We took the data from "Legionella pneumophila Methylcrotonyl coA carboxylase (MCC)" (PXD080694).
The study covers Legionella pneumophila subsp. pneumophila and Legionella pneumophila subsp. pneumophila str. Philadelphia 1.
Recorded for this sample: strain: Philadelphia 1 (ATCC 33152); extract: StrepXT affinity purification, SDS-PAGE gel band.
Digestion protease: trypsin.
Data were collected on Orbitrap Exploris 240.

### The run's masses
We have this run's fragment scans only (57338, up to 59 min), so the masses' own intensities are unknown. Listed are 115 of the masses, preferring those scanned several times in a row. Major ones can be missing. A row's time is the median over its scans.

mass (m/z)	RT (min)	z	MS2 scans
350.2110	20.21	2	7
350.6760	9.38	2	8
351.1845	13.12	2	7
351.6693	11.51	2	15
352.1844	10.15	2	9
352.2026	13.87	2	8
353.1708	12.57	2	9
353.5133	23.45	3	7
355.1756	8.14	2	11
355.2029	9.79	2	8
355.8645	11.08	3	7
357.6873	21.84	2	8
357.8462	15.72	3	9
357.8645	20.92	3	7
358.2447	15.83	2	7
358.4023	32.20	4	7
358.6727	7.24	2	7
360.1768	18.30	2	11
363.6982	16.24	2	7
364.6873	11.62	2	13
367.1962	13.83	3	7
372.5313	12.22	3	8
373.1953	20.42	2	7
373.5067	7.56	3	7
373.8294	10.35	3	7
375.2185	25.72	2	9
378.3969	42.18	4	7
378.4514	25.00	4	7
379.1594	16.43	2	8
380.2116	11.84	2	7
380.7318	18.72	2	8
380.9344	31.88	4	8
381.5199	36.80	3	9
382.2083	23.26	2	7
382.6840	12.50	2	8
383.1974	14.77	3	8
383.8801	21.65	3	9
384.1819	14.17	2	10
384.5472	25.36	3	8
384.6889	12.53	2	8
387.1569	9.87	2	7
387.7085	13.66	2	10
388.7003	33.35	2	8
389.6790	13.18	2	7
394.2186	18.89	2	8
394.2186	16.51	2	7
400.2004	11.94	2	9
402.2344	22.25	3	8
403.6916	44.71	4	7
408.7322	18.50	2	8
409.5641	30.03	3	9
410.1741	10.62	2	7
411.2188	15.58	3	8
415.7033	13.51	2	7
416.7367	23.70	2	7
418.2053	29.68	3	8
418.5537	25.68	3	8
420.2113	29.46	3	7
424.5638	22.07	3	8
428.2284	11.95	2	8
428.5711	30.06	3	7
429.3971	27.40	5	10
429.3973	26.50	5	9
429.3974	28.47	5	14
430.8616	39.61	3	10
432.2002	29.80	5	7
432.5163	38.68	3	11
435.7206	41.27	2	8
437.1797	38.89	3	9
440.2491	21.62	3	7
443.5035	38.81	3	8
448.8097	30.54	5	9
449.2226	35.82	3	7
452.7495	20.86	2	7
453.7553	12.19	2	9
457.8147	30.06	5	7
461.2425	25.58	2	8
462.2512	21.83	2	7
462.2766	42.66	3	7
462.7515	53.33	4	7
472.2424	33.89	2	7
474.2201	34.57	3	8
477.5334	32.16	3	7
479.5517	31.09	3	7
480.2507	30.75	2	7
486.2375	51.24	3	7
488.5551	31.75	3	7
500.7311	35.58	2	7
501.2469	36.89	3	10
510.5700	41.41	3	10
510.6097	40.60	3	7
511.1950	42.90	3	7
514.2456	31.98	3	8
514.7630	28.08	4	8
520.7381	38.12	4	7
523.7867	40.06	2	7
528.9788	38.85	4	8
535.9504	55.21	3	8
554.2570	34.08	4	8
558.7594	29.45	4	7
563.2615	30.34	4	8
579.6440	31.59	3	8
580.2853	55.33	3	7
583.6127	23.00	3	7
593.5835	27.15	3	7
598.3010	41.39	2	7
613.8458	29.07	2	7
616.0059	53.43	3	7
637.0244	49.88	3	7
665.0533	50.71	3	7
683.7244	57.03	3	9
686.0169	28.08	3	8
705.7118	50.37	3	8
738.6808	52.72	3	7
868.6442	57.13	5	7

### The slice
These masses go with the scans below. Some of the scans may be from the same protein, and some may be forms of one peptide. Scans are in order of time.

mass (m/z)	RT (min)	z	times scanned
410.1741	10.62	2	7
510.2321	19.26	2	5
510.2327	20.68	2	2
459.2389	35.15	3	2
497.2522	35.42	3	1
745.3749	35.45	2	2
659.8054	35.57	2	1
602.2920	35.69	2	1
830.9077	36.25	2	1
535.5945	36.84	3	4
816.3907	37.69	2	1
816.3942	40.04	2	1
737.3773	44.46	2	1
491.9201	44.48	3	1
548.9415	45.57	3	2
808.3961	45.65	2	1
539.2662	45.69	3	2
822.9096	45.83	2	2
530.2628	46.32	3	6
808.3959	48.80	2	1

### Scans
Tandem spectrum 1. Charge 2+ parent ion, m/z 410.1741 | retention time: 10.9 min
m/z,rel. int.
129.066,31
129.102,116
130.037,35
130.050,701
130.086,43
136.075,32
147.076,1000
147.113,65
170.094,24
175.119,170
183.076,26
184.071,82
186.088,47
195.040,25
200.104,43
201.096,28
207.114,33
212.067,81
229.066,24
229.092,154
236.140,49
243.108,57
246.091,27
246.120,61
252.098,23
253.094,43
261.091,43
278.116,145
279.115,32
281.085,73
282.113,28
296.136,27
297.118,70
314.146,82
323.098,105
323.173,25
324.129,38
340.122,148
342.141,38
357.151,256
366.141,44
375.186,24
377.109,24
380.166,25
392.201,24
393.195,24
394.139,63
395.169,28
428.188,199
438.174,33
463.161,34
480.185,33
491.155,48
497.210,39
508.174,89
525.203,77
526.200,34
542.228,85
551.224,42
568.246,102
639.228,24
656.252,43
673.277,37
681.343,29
Candidates:
  NNQANMQ (95%)
Peak labels:
147.08  y1
278.12  y2
229.09  b2
357.15  b3
428.19  b4
542.23  b5
673.28  b6
129.07  y1-H2O
130.05  y1-NH3
261.09  y2-NH3
212.07  b2-NH3
340.12  b3-NH3
525.20  b5-NH3
201.10  a2
186.09  int. AN
200.10  int. QA
243.11  int. NQ
246.09  int. NM
314.15  int. NQA

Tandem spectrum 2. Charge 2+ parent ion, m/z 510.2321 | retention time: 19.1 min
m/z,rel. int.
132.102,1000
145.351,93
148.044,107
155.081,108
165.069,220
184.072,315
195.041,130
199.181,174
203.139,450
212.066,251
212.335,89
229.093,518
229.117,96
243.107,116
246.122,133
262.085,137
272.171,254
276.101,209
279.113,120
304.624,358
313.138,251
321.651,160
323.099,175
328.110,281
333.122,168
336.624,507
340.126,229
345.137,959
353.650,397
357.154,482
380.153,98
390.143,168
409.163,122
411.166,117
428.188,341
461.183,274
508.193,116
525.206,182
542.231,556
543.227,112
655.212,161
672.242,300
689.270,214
Against scan 1, the neutral mass is about 200.12 Da heavier. The peaks in common include that scan's b2, b3, b4 and b5.
Candidates:
  NNQANM(+15.99)QAL (99%)
Peak labels:
132.10  y1
203.14  y2
229.09  b2
357.15  b3
428.19  b4
542.23  b5
689.27  b6
212.07  b2-NH3
340.13  b3-NH3
411.17  b4-NH3
525.21  b5-NH3
672.24  b6-NH3
243.11  int. NQ
262.09  int. NM(+15.99)
276.10  int. M(+15.99)Q
333.12  int. ANM(+15.99)
390.14  int. NM(+15.99)Q
461.18  int. QANM(+15.99)

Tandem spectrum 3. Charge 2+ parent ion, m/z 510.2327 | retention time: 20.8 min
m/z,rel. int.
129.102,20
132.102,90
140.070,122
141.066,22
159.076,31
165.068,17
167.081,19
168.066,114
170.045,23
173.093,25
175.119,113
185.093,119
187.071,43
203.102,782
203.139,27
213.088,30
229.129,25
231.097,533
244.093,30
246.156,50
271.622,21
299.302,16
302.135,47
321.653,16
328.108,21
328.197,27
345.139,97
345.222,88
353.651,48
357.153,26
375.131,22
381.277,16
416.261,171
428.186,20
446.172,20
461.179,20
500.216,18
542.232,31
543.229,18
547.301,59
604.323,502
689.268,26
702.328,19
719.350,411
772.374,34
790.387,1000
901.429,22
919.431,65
The same precursor as scan 2, but 2 min later. The peaks in common include scan 2's b3, b4, b5, b6, y1 and y2.
Candidates:
  NNQANM(+15.99)QAL (90%)
Peak labels:
132.10  y1
203.14  y2
357.15  b3
428.19  b4
542.23  b5
689.27  b6

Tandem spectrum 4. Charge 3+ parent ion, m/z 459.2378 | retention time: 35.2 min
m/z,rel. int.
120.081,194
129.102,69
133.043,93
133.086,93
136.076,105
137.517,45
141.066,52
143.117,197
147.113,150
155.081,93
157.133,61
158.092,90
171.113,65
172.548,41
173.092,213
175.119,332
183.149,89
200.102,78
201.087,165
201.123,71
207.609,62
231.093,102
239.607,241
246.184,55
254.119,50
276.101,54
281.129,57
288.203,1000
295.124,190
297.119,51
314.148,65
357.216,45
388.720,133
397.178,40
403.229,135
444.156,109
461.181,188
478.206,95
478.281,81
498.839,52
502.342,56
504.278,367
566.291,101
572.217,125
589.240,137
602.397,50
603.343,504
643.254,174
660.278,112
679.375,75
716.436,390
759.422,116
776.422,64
Candidates:
  QANM(+15.99)QALVTDLR (99%)
Peak labels:
175.12  y1
288.20  y2
403.23  y3
504.28  y4
603.34  y5
716.44  y6
200.10  b2
314.15  b3
461.18  b4
589.24  b5
660.28  b6
158.09  y1-NH3
297.12  b3-NH3
444.16  b4-NH3
572.22  b5-NH3
643.25  b6-NH3
201.12  int. VT
276.10  int. M(+15.99)Q

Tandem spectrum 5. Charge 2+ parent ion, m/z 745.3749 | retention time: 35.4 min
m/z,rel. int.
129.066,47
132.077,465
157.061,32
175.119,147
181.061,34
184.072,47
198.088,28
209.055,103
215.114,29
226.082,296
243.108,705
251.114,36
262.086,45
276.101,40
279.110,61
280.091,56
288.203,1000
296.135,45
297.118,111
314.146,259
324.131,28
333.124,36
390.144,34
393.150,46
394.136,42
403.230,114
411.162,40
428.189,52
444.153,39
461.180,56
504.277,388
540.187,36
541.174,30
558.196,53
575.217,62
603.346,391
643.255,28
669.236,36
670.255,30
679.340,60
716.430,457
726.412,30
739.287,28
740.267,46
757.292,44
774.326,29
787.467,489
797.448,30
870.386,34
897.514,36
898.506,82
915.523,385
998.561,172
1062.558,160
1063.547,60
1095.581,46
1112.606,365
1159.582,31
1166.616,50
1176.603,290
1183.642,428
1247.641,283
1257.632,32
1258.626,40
Compared with scan 4, this peptide measures about 114.04 Da heavier. The peaks in common include that scan's y1, y2, y3, y4, y5 and y6. Shifted by that mass: scan 4's b2 to 314.15 (b3 here), b3 to 428.19 (b4 here), b6 to 774.33 (b7 here).
Candidates:
  NQANM(+15.99)QALVTDLR (99%)
Peak labels:
175.12  y1
288.20  y2
403.23  y3
504.28  y4
603.35  y5
716.43  y6
787.47  y7
915.52  y8
1062.56  y9
1176.60  y10
1247.64  y11
243.11  b2
314.15  b3
428.19  b4
774.33  b7
897.51  y8-H2O
898.51  y8-NH3
998.56  y9-CH4SO
1112.61  y10-CH4SO
1159.58  y10-NH3
1183.64  y11-CH4SO
226.08  b2-NH3
296.14  b3-H2O
297.12  b3-NH3
411.16  b4-NH3
558.20  b5-NH3
757.29  b7-NH3
215.11  a2
262.09  int. NM(+15.99)
276.10  int. M(+15.99)Q
333.12  int. ANM(+15.99)
390.14  int. NM(+15.99)Q
461.18  int. QANM(+15.99)

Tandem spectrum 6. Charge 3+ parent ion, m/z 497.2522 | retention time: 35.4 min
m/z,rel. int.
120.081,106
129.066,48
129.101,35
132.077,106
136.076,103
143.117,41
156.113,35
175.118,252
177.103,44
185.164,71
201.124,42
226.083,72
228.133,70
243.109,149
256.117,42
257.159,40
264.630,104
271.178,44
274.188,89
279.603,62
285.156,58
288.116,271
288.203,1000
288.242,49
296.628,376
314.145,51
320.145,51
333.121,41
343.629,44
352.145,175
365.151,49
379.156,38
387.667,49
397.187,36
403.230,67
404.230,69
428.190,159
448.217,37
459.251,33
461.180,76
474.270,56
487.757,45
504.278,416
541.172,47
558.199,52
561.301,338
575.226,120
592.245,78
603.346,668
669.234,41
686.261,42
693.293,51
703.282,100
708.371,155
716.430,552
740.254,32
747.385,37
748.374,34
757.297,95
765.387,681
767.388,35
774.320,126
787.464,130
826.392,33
The same neutral mass as scan 5, at another charge and at about the same time. The peaks in common include scan 5's b7, y1, y2, y3, y4, y5, y6 and y7.
Candidates:
  NQANM(+15.99)QALVTDLR (99%)
Peak labels:
175.12  y1
288.20  y2
403.23  y3
504.28  y4
603.35  y5
716.43  y6
787.46  y7
243.11  b2
314.15  b3
428.19  b4
575.23  b5
703.28  b6
774.32  b7
271.18  y2-NH3
226.08  b2-NH3
558.20  b5-NH3
686.26  b6-NH3
757.30  b7-NH3
201.12  int. VT
333.12  int. ANM(+15.99)
461.18  int. QANM(+15.99)

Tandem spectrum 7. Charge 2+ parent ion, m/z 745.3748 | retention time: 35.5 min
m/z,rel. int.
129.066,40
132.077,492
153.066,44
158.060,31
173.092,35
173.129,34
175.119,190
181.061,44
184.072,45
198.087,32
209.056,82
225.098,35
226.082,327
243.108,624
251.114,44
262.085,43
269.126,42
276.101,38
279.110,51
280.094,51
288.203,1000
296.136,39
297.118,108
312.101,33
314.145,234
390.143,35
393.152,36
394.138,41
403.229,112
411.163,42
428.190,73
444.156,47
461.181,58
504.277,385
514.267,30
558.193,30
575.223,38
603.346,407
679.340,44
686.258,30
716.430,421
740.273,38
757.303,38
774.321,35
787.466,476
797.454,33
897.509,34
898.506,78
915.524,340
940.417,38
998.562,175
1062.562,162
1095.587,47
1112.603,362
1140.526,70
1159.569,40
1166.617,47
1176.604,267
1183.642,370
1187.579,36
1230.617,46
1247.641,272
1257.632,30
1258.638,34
Same precursor as scan 5 and at about the same time. Shared peaks include that scan's y4, y5, y6, y7, y8, y9, y10 and y11.
Candidates:
  NQANM(+15.99)QALVTDLR (99%)
Peak labels:
175.12  y1
288.20  y2
403.23  y3
504.28  y4
603.35  y5
716.43  y6
787.47  y7
915.52  y8
1062.56  y9
1176.60  y10
1247.64  y11
243.11  b2
314.15  b3
428.19  b4
575.22  b5
774.32  b7
897.51  y8-H2O
898.51  y8-NH3
998.56  y9-CH4SO
1112.60  y10-CH4SO
1159.57  y10-NH3
1183.64  y11-CH4SO
1230.62  y11-NH3
225.10  b2-H2O
226.08  b2-NH3
296.14  b3-H2O
297.12  b3-NH3
411.16  b4-NH3
558.19  b5-NH3
686.26  b6-NH3
262.09  int. NM(+15.99)
276.10  int. M(+15.99)Q
390.14  int. NM(+15.99)Q
461.18  int. QANM(+15.99)

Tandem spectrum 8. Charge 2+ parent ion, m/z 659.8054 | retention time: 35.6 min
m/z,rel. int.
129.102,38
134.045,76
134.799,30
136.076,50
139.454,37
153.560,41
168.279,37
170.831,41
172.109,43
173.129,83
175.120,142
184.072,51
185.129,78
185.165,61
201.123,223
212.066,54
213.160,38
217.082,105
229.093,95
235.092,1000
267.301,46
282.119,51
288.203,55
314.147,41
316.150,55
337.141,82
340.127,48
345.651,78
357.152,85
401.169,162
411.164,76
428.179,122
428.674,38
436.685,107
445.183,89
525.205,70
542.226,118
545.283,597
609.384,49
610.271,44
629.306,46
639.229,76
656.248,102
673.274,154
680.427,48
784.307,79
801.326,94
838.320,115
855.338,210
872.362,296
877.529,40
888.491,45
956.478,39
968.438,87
Relative to scan 1, this peptide measures about 499.26 Da heavier. Recurring here: scan 1's b2, b3, b5 and b6.
Candidates:
  NNQANMQALVTD (99%)
Peak labels:
134.05  y1
235.09  y2
229.09  b2
357.15  b3
542.23  b5
673.27  b6
801.33  b7
872.36  b8
217.08  y2-H2O
316.15  y3-H2O
629.31  y6-NH3
212.07  b2-NH3
340.13  b3-NH3
411.16  b4-NH3
525.21  b5-NH3
656.25  b6-NH3
784.31  b7-NH3
855.34  b8-NH3
968.44  b9-NH3
173.13  int. VT-CO
185.13  int. AL
185.17  int. LV-CO
201.12  int. VT
213.16  int. LV
314.15  int. NQA
445.18  int. QANM

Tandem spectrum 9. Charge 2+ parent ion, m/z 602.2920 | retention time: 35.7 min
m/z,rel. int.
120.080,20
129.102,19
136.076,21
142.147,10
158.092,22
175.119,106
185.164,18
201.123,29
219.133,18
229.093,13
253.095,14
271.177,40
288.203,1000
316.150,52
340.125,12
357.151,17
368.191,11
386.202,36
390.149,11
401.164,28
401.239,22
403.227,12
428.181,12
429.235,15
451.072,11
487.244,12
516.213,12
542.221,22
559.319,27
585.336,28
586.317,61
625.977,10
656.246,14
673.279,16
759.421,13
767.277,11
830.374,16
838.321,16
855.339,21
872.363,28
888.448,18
Relative to scan 8, this peptide measures about 115.03 Da lighter. Recurring here: that scan's b2, b3, b5, b6 and b8.
Candidates:
  NNQANMQALVT (90%)
Peak labels:
219.13  y2
229.09  b2
357.15  b3
428.18  b4
542.22  b5
673.28  b6
872.36  b8
201.12  y2-H2O
340.13  b3-NH3
656.25  b6-NH3
855.34  b8-NH3

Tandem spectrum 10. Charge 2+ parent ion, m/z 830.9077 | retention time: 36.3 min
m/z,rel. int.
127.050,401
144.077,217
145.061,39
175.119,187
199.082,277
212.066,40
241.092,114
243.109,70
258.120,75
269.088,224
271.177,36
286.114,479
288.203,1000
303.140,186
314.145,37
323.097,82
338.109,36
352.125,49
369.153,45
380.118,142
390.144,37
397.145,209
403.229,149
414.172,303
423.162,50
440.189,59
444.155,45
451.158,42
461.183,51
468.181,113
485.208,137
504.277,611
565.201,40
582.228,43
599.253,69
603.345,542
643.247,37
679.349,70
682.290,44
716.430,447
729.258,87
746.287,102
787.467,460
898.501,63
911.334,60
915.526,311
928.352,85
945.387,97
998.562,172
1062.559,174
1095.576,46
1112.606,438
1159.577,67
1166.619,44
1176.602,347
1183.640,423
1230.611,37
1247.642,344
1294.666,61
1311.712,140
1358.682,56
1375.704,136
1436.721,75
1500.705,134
Candidates:
  (+57.02)-NNQANM(+15.99)QALVTDLR (25%)
Peak labels:
175.12  y1
288.20  y2
403.23  y3
504.28  y4
603.35  y5
716.43  y6
787.47  y7
915.53  y8
1062.56  y9
1176.60  y10
1247.64  y11
1375.70  y12
286.11  b2
414.17  b3
485.21  b4
599.25  b5
746.29  b6
945.39  b8
271.18  y2-NH3
898.50  y8-NH3
998.56  y9-CH4SO
1112.61  y10-CH4SO
1159.58  y10-NH3
1183.64  y11-CH4SO
1230.61  y11-NH3
1358.68  y12-NH3
679.35  y12-H2O 2+
269.09  b2-NH3
397.15  b3-NH3
468.18  b4-NH3
582.23  b5-NH3
682.29  b6-CH4SO
729.26  b6-NH3
928.35  b8-NH3
144.08  a1
258.12  a2
243.11  int. NQ
314.15  int. NQA
390.14  int. NM(+15.99)Q
461.18  int. QANM(+15.99)

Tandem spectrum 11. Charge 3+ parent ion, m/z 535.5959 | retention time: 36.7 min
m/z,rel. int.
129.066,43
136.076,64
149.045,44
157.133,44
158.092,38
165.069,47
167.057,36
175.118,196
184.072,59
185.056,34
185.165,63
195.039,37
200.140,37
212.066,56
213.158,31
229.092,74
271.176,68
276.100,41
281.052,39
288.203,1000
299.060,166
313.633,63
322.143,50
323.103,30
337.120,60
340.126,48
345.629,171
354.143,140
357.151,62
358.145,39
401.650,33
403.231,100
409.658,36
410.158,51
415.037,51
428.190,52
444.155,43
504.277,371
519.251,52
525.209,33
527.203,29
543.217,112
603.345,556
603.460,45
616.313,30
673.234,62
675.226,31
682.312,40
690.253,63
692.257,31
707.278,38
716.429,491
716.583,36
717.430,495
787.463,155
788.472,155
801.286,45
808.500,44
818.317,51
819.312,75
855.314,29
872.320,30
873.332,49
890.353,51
Relative to scan 5, the neutral mass is about 115.03 Da heavier. The peaks in common include that scan's y1, y2, y3, y4, y5, y6 and y7. Shifted by that mass: scan 5's b4 to 543.22 (b5 here).
Candidates:
  NNQAN(+0.98)M(+15.99)QALVTDLR (99%)
Peak labels:
175.12  y1
288.20  y2
403.23  y3
504.28  y4
603.35  y5
716.43  y6
787.46  y7
229.09  b2
357.15  b3
428.19  b4
543.22  b5
690.25  b6
818.32  b7
158.09  y1-NH3
271.18  y2-NH3
616.31  y11-NH3 2+
212.07  b2-NH3
340.13  b3-NH3
525.21  b5-H2O
673.23  b6-NH3
801.29  b7-NH3
872.32  b8-NH3
185.17  int. LV-CO
213.16  int. LV
276.10  int. M(+15.99)Q
788.47  y7 M+1

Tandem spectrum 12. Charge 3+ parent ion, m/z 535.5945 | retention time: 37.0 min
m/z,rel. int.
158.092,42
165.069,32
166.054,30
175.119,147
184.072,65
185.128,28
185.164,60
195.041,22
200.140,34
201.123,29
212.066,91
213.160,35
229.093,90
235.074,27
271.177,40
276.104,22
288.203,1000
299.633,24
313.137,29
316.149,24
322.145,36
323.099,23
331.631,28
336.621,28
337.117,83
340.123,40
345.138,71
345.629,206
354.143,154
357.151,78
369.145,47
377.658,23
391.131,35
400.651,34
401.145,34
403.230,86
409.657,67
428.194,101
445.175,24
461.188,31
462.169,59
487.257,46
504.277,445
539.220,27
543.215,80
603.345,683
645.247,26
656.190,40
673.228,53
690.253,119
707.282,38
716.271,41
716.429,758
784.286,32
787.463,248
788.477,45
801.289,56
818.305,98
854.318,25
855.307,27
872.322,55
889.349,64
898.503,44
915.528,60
Same precursor as scan 11 and at about the same time. Shared peaks include that scan's b7, y1, y2, y3, y4, y5, y6 and y7.
Candidates:
  NNQAN(+0.98)M(+15.99)QALVTDLR (98%)
Peak labels:
175.12  y1
288.20  y2
403.23  y3
504.28  y4
603.35  y5
716.43  y6
787.46  y7
915.53  y8
229.09  b2
357.15  b3
543.22  b5
690.25  b6
818.31  b7
889.35  b8
158.09  y1-NH3
271.18  y2-NH3
898.50  y8-NH3
212.07  b2-NH3
340.12  b3-NH3
673.23  b6-NH3
801.29  b7-NH3
872.32  b8-NH3
185.13  int. AL
185.16  int. LV-CO
201.12  int. VT
213.16  int. LV
316.15  int. VTD
391.13  int. N(+0.98)M(+15.99)Q

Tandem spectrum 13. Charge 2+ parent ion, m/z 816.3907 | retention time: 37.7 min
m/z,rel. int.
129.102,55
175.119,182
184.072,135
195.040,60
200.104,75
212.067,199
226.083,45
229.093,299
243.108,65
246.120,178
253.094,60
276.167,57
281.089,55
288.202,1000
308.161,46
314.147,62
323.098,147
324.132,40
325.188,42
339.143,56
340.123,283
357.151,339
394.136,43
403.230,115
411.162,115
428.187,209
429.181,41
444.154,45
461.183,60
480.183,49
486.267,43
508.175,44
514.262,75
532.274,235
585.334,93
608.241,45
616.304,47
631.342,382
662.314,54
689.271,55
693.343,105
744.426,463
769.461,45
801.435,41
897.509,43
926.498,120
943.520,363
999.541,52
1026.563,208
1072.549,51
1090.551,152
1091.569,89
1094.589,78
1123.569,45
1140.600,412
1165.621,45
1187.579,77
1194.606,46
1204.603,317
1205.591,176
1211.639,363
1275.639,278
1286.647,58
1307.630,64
Compared with scan 11, the neutral mass is about 27.00 Da heavier. The peaks in common include that scan's b2, b3, b4, y1, y2 and y3.
Candidates:
  NNQANM(+15.99)QALVT(+27.99)DLR (90%)
Peak labels:
175.12  y1
288.20  y2
403.23  y3
532.27  y4
631.34  y5
744.43  y6
943.52  y8
1090.55  y9
1204.60  y10
1275.64  y11
229.09  b2
357.15  b3
428.19  b4
689.27  b6
514.26  y4-H2O
926.50  y8-NH3
1026.56  y9-CH4SO
1072.55  y9-H2O
1140.60  y10-CH4SO
1187.58  y10-NH3
1211.64  y11-CH4SO
693.34  y12-H2O 2+
212.07  b2-NH3
339.14  b3-H2O
340.12  b3-NH3
411.16  b4-NH3
200.10  int. QA
243.11  int. NQ
314.15  int. NQA
461.18  int. QANM(+15.99)

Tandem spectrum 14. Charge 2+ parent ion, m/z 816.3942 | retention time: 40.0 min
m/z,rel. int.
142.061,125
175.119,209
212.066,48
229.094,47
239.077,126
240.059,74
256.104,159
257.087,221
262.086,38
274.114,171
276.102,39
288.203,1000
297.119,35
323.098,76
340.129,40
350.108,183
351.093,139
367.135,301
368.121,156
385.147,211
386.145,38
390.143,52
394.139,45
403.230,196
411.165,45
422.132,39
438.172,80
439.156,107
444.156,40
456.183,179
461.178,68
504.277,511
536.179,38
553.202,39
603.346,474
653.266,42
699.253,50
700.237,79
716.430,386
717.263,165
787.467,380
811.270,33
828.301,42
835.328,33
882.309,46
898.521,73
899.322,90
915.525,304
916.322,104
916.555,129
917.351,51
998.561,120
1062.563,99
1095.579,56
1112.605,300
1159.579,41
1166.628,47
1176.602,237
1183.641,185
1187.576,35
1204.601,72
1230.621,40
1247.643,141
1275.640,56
Candidates: none found

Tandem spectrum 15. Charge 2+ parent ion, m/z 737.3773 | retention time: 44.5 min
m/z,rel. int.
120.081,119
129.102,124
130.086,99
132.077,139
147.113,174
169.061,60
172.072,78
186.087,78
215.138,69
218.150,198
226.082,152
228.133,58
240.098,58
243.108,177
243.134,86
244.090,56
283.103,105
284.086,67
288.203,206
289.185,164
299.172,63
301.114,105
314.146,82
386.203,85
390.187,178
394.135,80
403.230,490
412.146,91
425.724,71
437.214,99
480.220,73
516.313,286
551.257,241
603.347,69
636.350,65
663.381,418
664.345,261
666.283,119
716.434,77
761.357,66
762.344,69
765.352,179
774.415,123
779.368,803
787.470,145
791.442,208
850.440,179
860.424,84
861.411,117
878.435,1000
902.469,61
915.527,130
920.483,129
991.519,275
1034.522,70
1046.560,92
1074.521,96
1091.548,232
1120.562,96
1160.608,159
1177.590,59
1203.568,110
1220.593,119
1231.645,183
Against scan 6, this peptide measures about 15.99 Da lighter. Shared peaks include that scan's b2, b3, y2, y3, y5, y6 and y7.
Candidates:
  NQANMQALVTDLR (99%)
Peak labels:
288.20  y2
403.23  y3
603.35  y5
716.43  y6
787.47  y7
915.53  y8
1046.56  y9
1160.61  y10
1231.65  y11
243.11  b2
314.15  b3
386.20  y3-NH3
226.08  b2-NH3

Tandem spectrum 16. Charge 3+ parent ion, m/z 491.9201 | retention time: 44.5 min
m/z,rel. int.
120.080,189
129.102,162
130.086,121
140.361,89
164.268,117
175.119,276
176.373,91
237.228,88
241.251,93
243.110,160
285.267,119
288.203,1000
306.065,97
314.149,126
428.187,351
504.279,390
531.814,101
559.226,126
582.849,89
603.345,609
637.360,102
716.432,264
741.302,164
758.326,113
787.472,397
The same neutral mass as scan 15, at another charge and at about the same time. Shared peaks include scan 15's b2, b3, y2, y5, y6 and y7.
Candidates:
  NQANMQALVTDLR (99%)
Peak labels:
175.12  y1
288.20  y2
504.28  y4
603.35  y5
716.43  y6
787.47  y7
243.11  b2
314.15  b3
428.19  b4
559.23  b5
758.33  b7
741.30  b7-NH3

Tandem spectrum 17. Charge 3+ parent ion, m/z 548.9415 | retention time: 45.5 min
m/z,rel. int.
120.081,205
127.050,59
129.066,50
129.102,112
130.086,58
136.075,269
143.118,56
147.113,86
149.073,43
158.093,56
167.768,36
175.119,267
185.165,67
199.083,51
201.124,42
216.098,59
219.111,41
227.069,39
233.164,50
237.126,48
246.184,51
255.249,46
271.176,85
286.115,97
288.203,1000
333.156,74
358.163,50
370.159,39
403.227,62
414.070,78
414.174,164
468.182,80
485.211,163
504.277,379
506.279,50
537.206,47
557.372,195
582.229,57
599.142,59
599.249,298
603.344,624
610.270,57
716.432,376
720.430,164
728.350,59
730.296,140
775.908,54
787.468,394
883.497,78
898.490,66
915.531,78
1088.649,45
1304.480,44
Compared with scan 15, this peptide measures about 171.06 Da heavier. Recurring here: that scan's y2, y3, y5, y6, y7 and y8. Shifted by that mass: that scan's b2 to 414.17 (b3 here), b3 to 485.21 (b4 here).
Candidates:
  (+57.02)-NNQANMQALVTDLR (75%)
Peak labels:
175.12  y1
288.20  y2
403.23  y3
504.28  y4
603.34  y5
716.43  y6
787.47  y7
915.53  y8
286.12  b2
414.17  b3
485.21  b4
599.25  b5
730.30  b6
158.09  y1-NH3
271.18  y2-NH3
898.49  y8-NH3
468.18  b4-NH3
582.23  b5-NH3
201.12  int. VT

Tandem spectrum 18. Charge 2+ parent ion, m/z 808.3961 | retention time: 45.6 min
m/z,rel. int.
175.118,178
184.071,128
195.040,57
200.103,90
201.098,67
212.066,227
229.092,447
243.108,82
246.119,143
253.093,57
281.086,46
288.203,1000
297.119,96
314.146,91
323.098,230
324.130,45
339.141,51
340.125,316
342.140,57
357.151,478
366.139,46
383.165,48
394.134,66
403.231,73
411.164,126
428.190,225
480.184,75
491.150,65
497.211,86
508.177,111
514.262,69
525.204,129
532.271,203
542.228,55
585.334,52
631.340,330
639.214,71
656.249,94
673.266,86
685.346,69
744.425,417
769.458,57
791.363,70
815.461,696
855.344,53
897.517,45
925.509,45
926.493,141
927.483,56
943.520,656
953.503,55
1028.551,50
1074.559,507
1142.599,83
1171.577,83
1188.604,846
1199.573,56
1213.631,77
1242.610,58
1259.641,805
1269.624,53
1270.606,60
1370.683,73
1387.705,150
Compared with scan 13, the neutral mass is about 15.99 Da lighter. Recurring here: scan 13's b4, y1, y2, y3, y4, y5, y6 and y8. Moved by the same mass: that scan's b6 to 673.27, y9 to 1074.56, y10 to 1188.60, y11 to 1259.64.
Candidates:
  NNQANMQALVT(+27.99)DLR (90%)
Peak labels:
175.12  y1
288.20  y2
403.23  y3
532.27  y4
631.34  y5
744.43  y6
815.46  y7
943.52  y8
1074.56  y9
1188.60  y10
1259.64  y11
1387.71  y12
229.09  b2
357.15  b3
428.19  b4
542.23  b5
673.27  b6
514.26  y4-H2O
925.51  y8-H2O
926.49  y8-NH3
1171.58  y10-NH3
1242.61  y11-NH3
1370.68  y12-NH3
685.35  y12-H2O 2+
212.07  b2-NH3
339.14  b3-H2O
340.13  b3-NH3
411.16  b4-NH3
525.20  b5-NH3
656.25  b6-NH3
855.34  b8-NH3
201.10  a2
200.10  int. QA
243.11  int. NQ
314.15  int. NQA

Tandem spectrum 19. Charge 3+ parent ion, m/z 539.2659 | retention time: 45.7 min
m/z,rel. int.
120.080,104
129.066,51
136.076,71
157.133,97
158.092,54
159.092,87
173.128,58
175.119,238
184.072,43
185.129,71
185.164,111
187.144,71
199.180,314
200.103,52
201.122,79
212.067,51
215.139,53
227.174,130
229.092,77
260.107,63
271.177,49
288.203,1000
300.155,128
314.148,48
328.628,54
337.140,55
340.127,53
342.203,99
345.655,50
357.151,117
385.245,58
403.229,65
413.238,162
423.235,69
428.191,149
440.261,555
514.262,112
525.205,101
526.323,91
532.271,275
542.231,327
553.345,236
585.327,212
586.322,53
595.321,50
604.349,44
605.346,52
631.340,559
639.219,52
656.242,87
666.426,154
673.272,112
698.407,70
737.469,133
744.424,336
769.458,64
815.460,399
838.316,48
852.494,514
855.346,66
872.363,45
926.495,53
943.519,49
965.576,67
The same neutral mass as scan 18, at another charge and at about the same time. Recurring here: that scan's y1, y2, y3, y4, y5, y6, y7 and y8.
Candidates:
  NNQANMQALVT(+27.99)DLR (90%)
Peak labels:
175.12  y1
288.20  y2
403.23  y3
532.27  y4
631.34  y5
744.42  y6
815.46  y7
943.52  y8
229.09  b2
357.15  b3
428.19  b4
542.23  b5
673.27  b6
872.36  b8
158.09  y1-NH3
271.18  y2-NH3
514.26  y4-H2O
926.50  y8-NH3
212.07  b2-NH3
340.13  b3-NH3
525.21  b5-NH3
656.24  b6-NH3
855.35  b8-NH3
157.13  int. AL-CO
185.13  int. AL
200.10  int. QA
260.11  int. MQ
314.15  int. NQA
342.20  int. LVT(+27.99)
413.24  int. ALVT(+27.99)

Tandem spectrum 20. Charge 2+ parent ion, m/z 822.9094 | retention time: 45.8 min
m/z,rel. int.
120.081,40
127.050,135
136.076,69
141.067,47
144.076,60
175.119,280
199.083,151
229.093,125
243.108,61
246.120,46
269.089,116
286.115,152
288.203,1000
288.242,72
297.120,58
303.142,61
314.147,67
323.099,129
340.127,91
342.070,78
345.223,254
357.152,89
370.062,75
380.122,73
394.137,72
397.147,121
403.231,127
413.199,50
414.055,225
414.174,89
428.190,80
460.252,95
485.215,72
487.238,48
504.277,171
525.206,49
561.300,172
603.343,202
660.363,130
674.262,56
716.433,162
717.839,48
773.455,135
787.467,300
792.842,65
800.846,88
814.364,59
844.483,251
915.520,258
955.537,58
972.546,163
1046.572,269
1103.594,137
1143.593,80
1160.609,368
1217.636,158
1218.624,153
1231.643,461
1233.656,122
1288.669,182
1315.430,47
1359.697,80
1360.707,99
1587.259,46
Compared with scan 18, this peptide measures about 29.03 Da heavier. Recurring here: scan 18's y1, y2 and y3.
Candidates:
  (+57.02)-NNQANMQALVTDLR (70%)
Peak labels:
175.12  y1
288.20  y2
403.23  y3
504.28  y4
603.34  y5
716.43  y6
787.47  y7
915.52  y8
1046.57  y9
1160.61  y10
1231.64  y11
1359.70  y12
286.12  b2
414.17  b3
485.22  b4
1143.59  y10-NH3
269.09  b2-NH3
397.15  b3-NH3
144.08  a1
243.11  int. NQ
314.15  int. NQA
428.19  int. NQAN
1360.71  y12 M+1

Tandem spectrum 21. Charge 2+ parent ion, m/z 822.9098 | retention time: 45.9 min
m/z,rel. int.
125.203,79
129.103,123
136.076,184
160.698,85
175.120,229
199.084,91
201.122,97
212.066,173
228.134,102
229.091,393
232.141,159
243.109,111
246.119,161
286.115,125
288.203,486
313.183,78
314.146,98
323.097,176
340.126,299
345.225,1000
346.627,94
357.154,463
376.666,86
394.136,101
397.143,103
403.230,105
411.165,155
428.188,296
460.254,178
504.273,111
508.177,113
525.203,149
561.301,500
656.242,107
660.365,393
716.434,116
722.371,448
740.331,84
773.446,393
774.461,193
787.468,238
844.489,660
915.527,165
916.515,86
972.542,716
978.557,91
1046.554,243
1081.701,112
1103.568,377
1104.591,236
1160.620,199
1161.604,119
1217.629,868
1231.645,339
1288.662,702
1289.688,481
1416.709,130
Compared with scan 18, the neutral mass is about 29.03 Da heavier. The peaks in common include that scan's b2, b3, b4, y1 and y2. Moved by the same mass: scan 18's y4 to 561.30, y5 to 660.37, y6 to 773.45, y7 to 844.49, y8 to 972.54.
Candidates:
  NNQANMQALVTD(+57.02)LR (70%)
Peak labels:
175.12  y1
288.20  y2
460.25  y3
561.30  y4
660.37  y5
773.45  y6
844.49  y7
972.54  y8
1103.57  y9
1217.63  y10
1288.66  y11
1416.71  y12
229.09  b2
357.15  b3
428.19  b4
212.07  b2-NH3
340.13  b3-NH3
411.17  b4-NH3
525.20  b5-NH3
656.24  b6-NH3
201.12  int. VT
243.11  int. NQ
314.15  int. NQA

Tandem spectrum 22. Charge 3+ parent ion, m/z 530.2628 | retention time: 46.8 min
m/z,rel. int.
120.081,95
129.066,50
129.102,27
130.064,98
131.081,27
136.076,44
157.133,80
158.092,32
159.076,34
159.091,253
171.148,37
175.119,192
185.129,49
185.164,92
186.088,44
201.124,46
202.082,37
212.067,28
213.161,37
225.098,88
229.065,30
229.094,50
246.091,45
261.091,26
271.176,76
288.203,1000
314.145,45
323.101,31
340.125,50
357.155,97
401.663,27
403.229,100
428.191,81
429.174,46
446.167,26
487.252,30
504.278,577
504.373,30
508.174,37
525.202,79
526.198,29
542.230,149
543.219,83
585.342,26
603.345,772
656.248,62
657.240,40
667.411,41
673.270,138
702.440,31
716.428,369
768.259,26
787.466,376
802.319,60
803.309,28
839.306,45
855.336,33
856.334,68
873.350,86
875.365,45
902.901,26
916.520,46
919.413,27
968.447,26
Against scan 12, the neutral mass is about 16.00 Da lighter. The peaks in common include that scan's b3, y1, y2, y3, y4, y5, y6 and y7. Shifted by that mass: that scan's b7 to 802.32, b8 to 873.35.
Candidates:
  NNQANMQ(+0.98)ALVTDLR (95%)
Peak labels:
175.12  y1
288.20  y2
403.23  y3
504.28  y4
603.35  y5
716.43  y6
787.47  y7
229.09  b2
357.16  b3
428.19  b4
542.23  b5
673.27  b6
802.32  b7
873.35  b8
158.09  y1-NH3
271.18  y2-NH3
487.25  y4-NH3
212.07  b2-NH3
340.13  b3-NH3
525.20  b5-NH3
656.25  b6-NH3
855.34  b8-H2O
157.13  int. AL-CO
185.13  int. AL
185.16  int. LV-CO
186.09  int. AN
201.12  int. VT
213.16  int. LV
246.09  int. NM
261.09  int. MQ(+0.98)
314.15  int. NQA
446.17  int. ANMQ(+0.98)

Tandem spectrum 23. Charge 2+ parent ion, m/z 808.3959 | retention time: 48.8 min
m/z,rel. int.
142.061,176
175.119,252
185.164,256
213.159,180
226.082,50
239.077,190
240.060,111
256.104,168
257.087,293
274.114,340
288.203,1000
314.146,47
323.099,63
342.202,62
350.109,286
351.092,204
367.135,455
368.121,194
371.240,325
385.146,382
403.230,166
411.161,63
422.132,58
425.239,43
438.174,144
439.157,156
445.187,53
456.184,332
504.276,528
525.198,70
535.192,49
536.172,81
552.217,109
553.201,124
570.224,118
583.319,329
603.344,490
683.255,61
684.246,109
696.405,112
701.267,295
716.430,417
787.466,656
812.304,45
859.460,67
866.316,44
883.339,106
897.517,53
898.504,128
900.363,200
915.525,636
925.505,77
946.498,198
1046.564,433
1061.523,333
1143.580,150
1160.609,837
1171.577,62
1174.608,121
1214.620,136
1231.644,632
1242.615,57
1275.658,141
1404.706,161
Candidates: none found

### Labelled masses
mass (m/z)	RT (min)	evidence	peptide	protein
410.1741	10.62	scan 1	NNQANMQ	Propionyl CoA carboxylase beta subunit (Q5ZUH1)
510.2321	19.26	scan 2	NNQANM(+15.99)QAL	Propionyl CoA carboxylase beta subunit (Q5ZUH1)
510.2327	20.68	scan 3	NNQANM(+15.99)QAL	Propionyl CoA carboxylase beta subunit (Q5ZUH1)
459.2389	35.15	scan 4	QANM(+15.99)QALVTDLR	Propionyl CoA carboxylase beta subunit (Q5ZUH1)
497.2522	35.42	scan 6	NQANM(+15.99)QALVTDLR	Propionyl CoA carboxylase beta subunit (Q5ZUH1)
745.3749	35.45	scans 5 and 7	NQANM(+15.99)QALVTDLR	Propionyl CoA carboxylase beta subunit (Q5ZUH1)
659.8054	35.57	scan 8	NNQANMQALVTD	Propionyl CoA carboxylase beta subunit (Q5ZUH1)
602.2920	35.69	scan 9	NNQANMQALVT	Propionyl CoA carboxylase beta subunit (Q5ZUH1)
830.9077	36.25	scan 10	(+57.02)-NNQANM(+15.99)QALVTDLR (only a guess)	Propionyl CoA carboxylase beta subunit (Q5ZUH1), if the peptide is right
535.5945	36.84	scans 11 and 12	NNQAN(+0.98)M(+15.99)QALVTDLR	Propionyl CoA carboxylase beta subunit (Q5ZUH1)
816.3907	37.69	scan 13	NNQANM(+15.99)QALVT(+27.99)DLR	Propionyl CoA carboxylase beta subunit (Q5ZUH1)
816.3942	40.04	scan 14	unknown	-
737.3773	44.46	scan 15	NQANMQALVTDLR	Propionyl CoA carboxylase beta subunit (Q5ZUH1)
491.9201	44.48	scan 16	NQANMQALVTDLR	Propionyl CoA carboxylase beta subunit (Q5ZUH1)
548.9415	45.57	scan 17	(+57.02)-NNQANMQALVTDLR (uncertain)	Propionyl CoA carboxylase beta subunit (Q5ZUH1), if the peptide is right
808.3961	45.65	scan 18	NNQANMQALVT(+27.99)DLR	Propionyl CoA carboxylase beta subunit (Q5ZUH1)
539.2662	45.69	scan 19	NNQANMQALVT(+27.99)DLR	Propionyl CoA carboxylase beta subunit (Q5ZUH1)
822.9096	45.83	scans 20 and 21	NNQANMQALVTD(+57.02)LR (uncertain)	Propionyl CoA carboxylase beta subunit (Q5ZUH1), if the peptide is right
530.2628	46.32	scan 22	NNQANMQ(+0.98)ALVTDLR	Propionyl CoA carboxylase beta subunit (Q5ZUH1)
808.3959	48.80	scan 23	unknown	-

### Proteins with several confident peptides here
- Scans 1, 2, 3, 4, 5, 6, 7, 8, 9, 11, 12, 13, 15, 16, 18, 19 and 22: 7 peptides of Propionyl CoA carboxylase beta subunit (lpg1827, Q5ZUH1). These scans cover residues 17-30 of its 535 residues. Scans 10, 17, 20 and 21 may belong here too.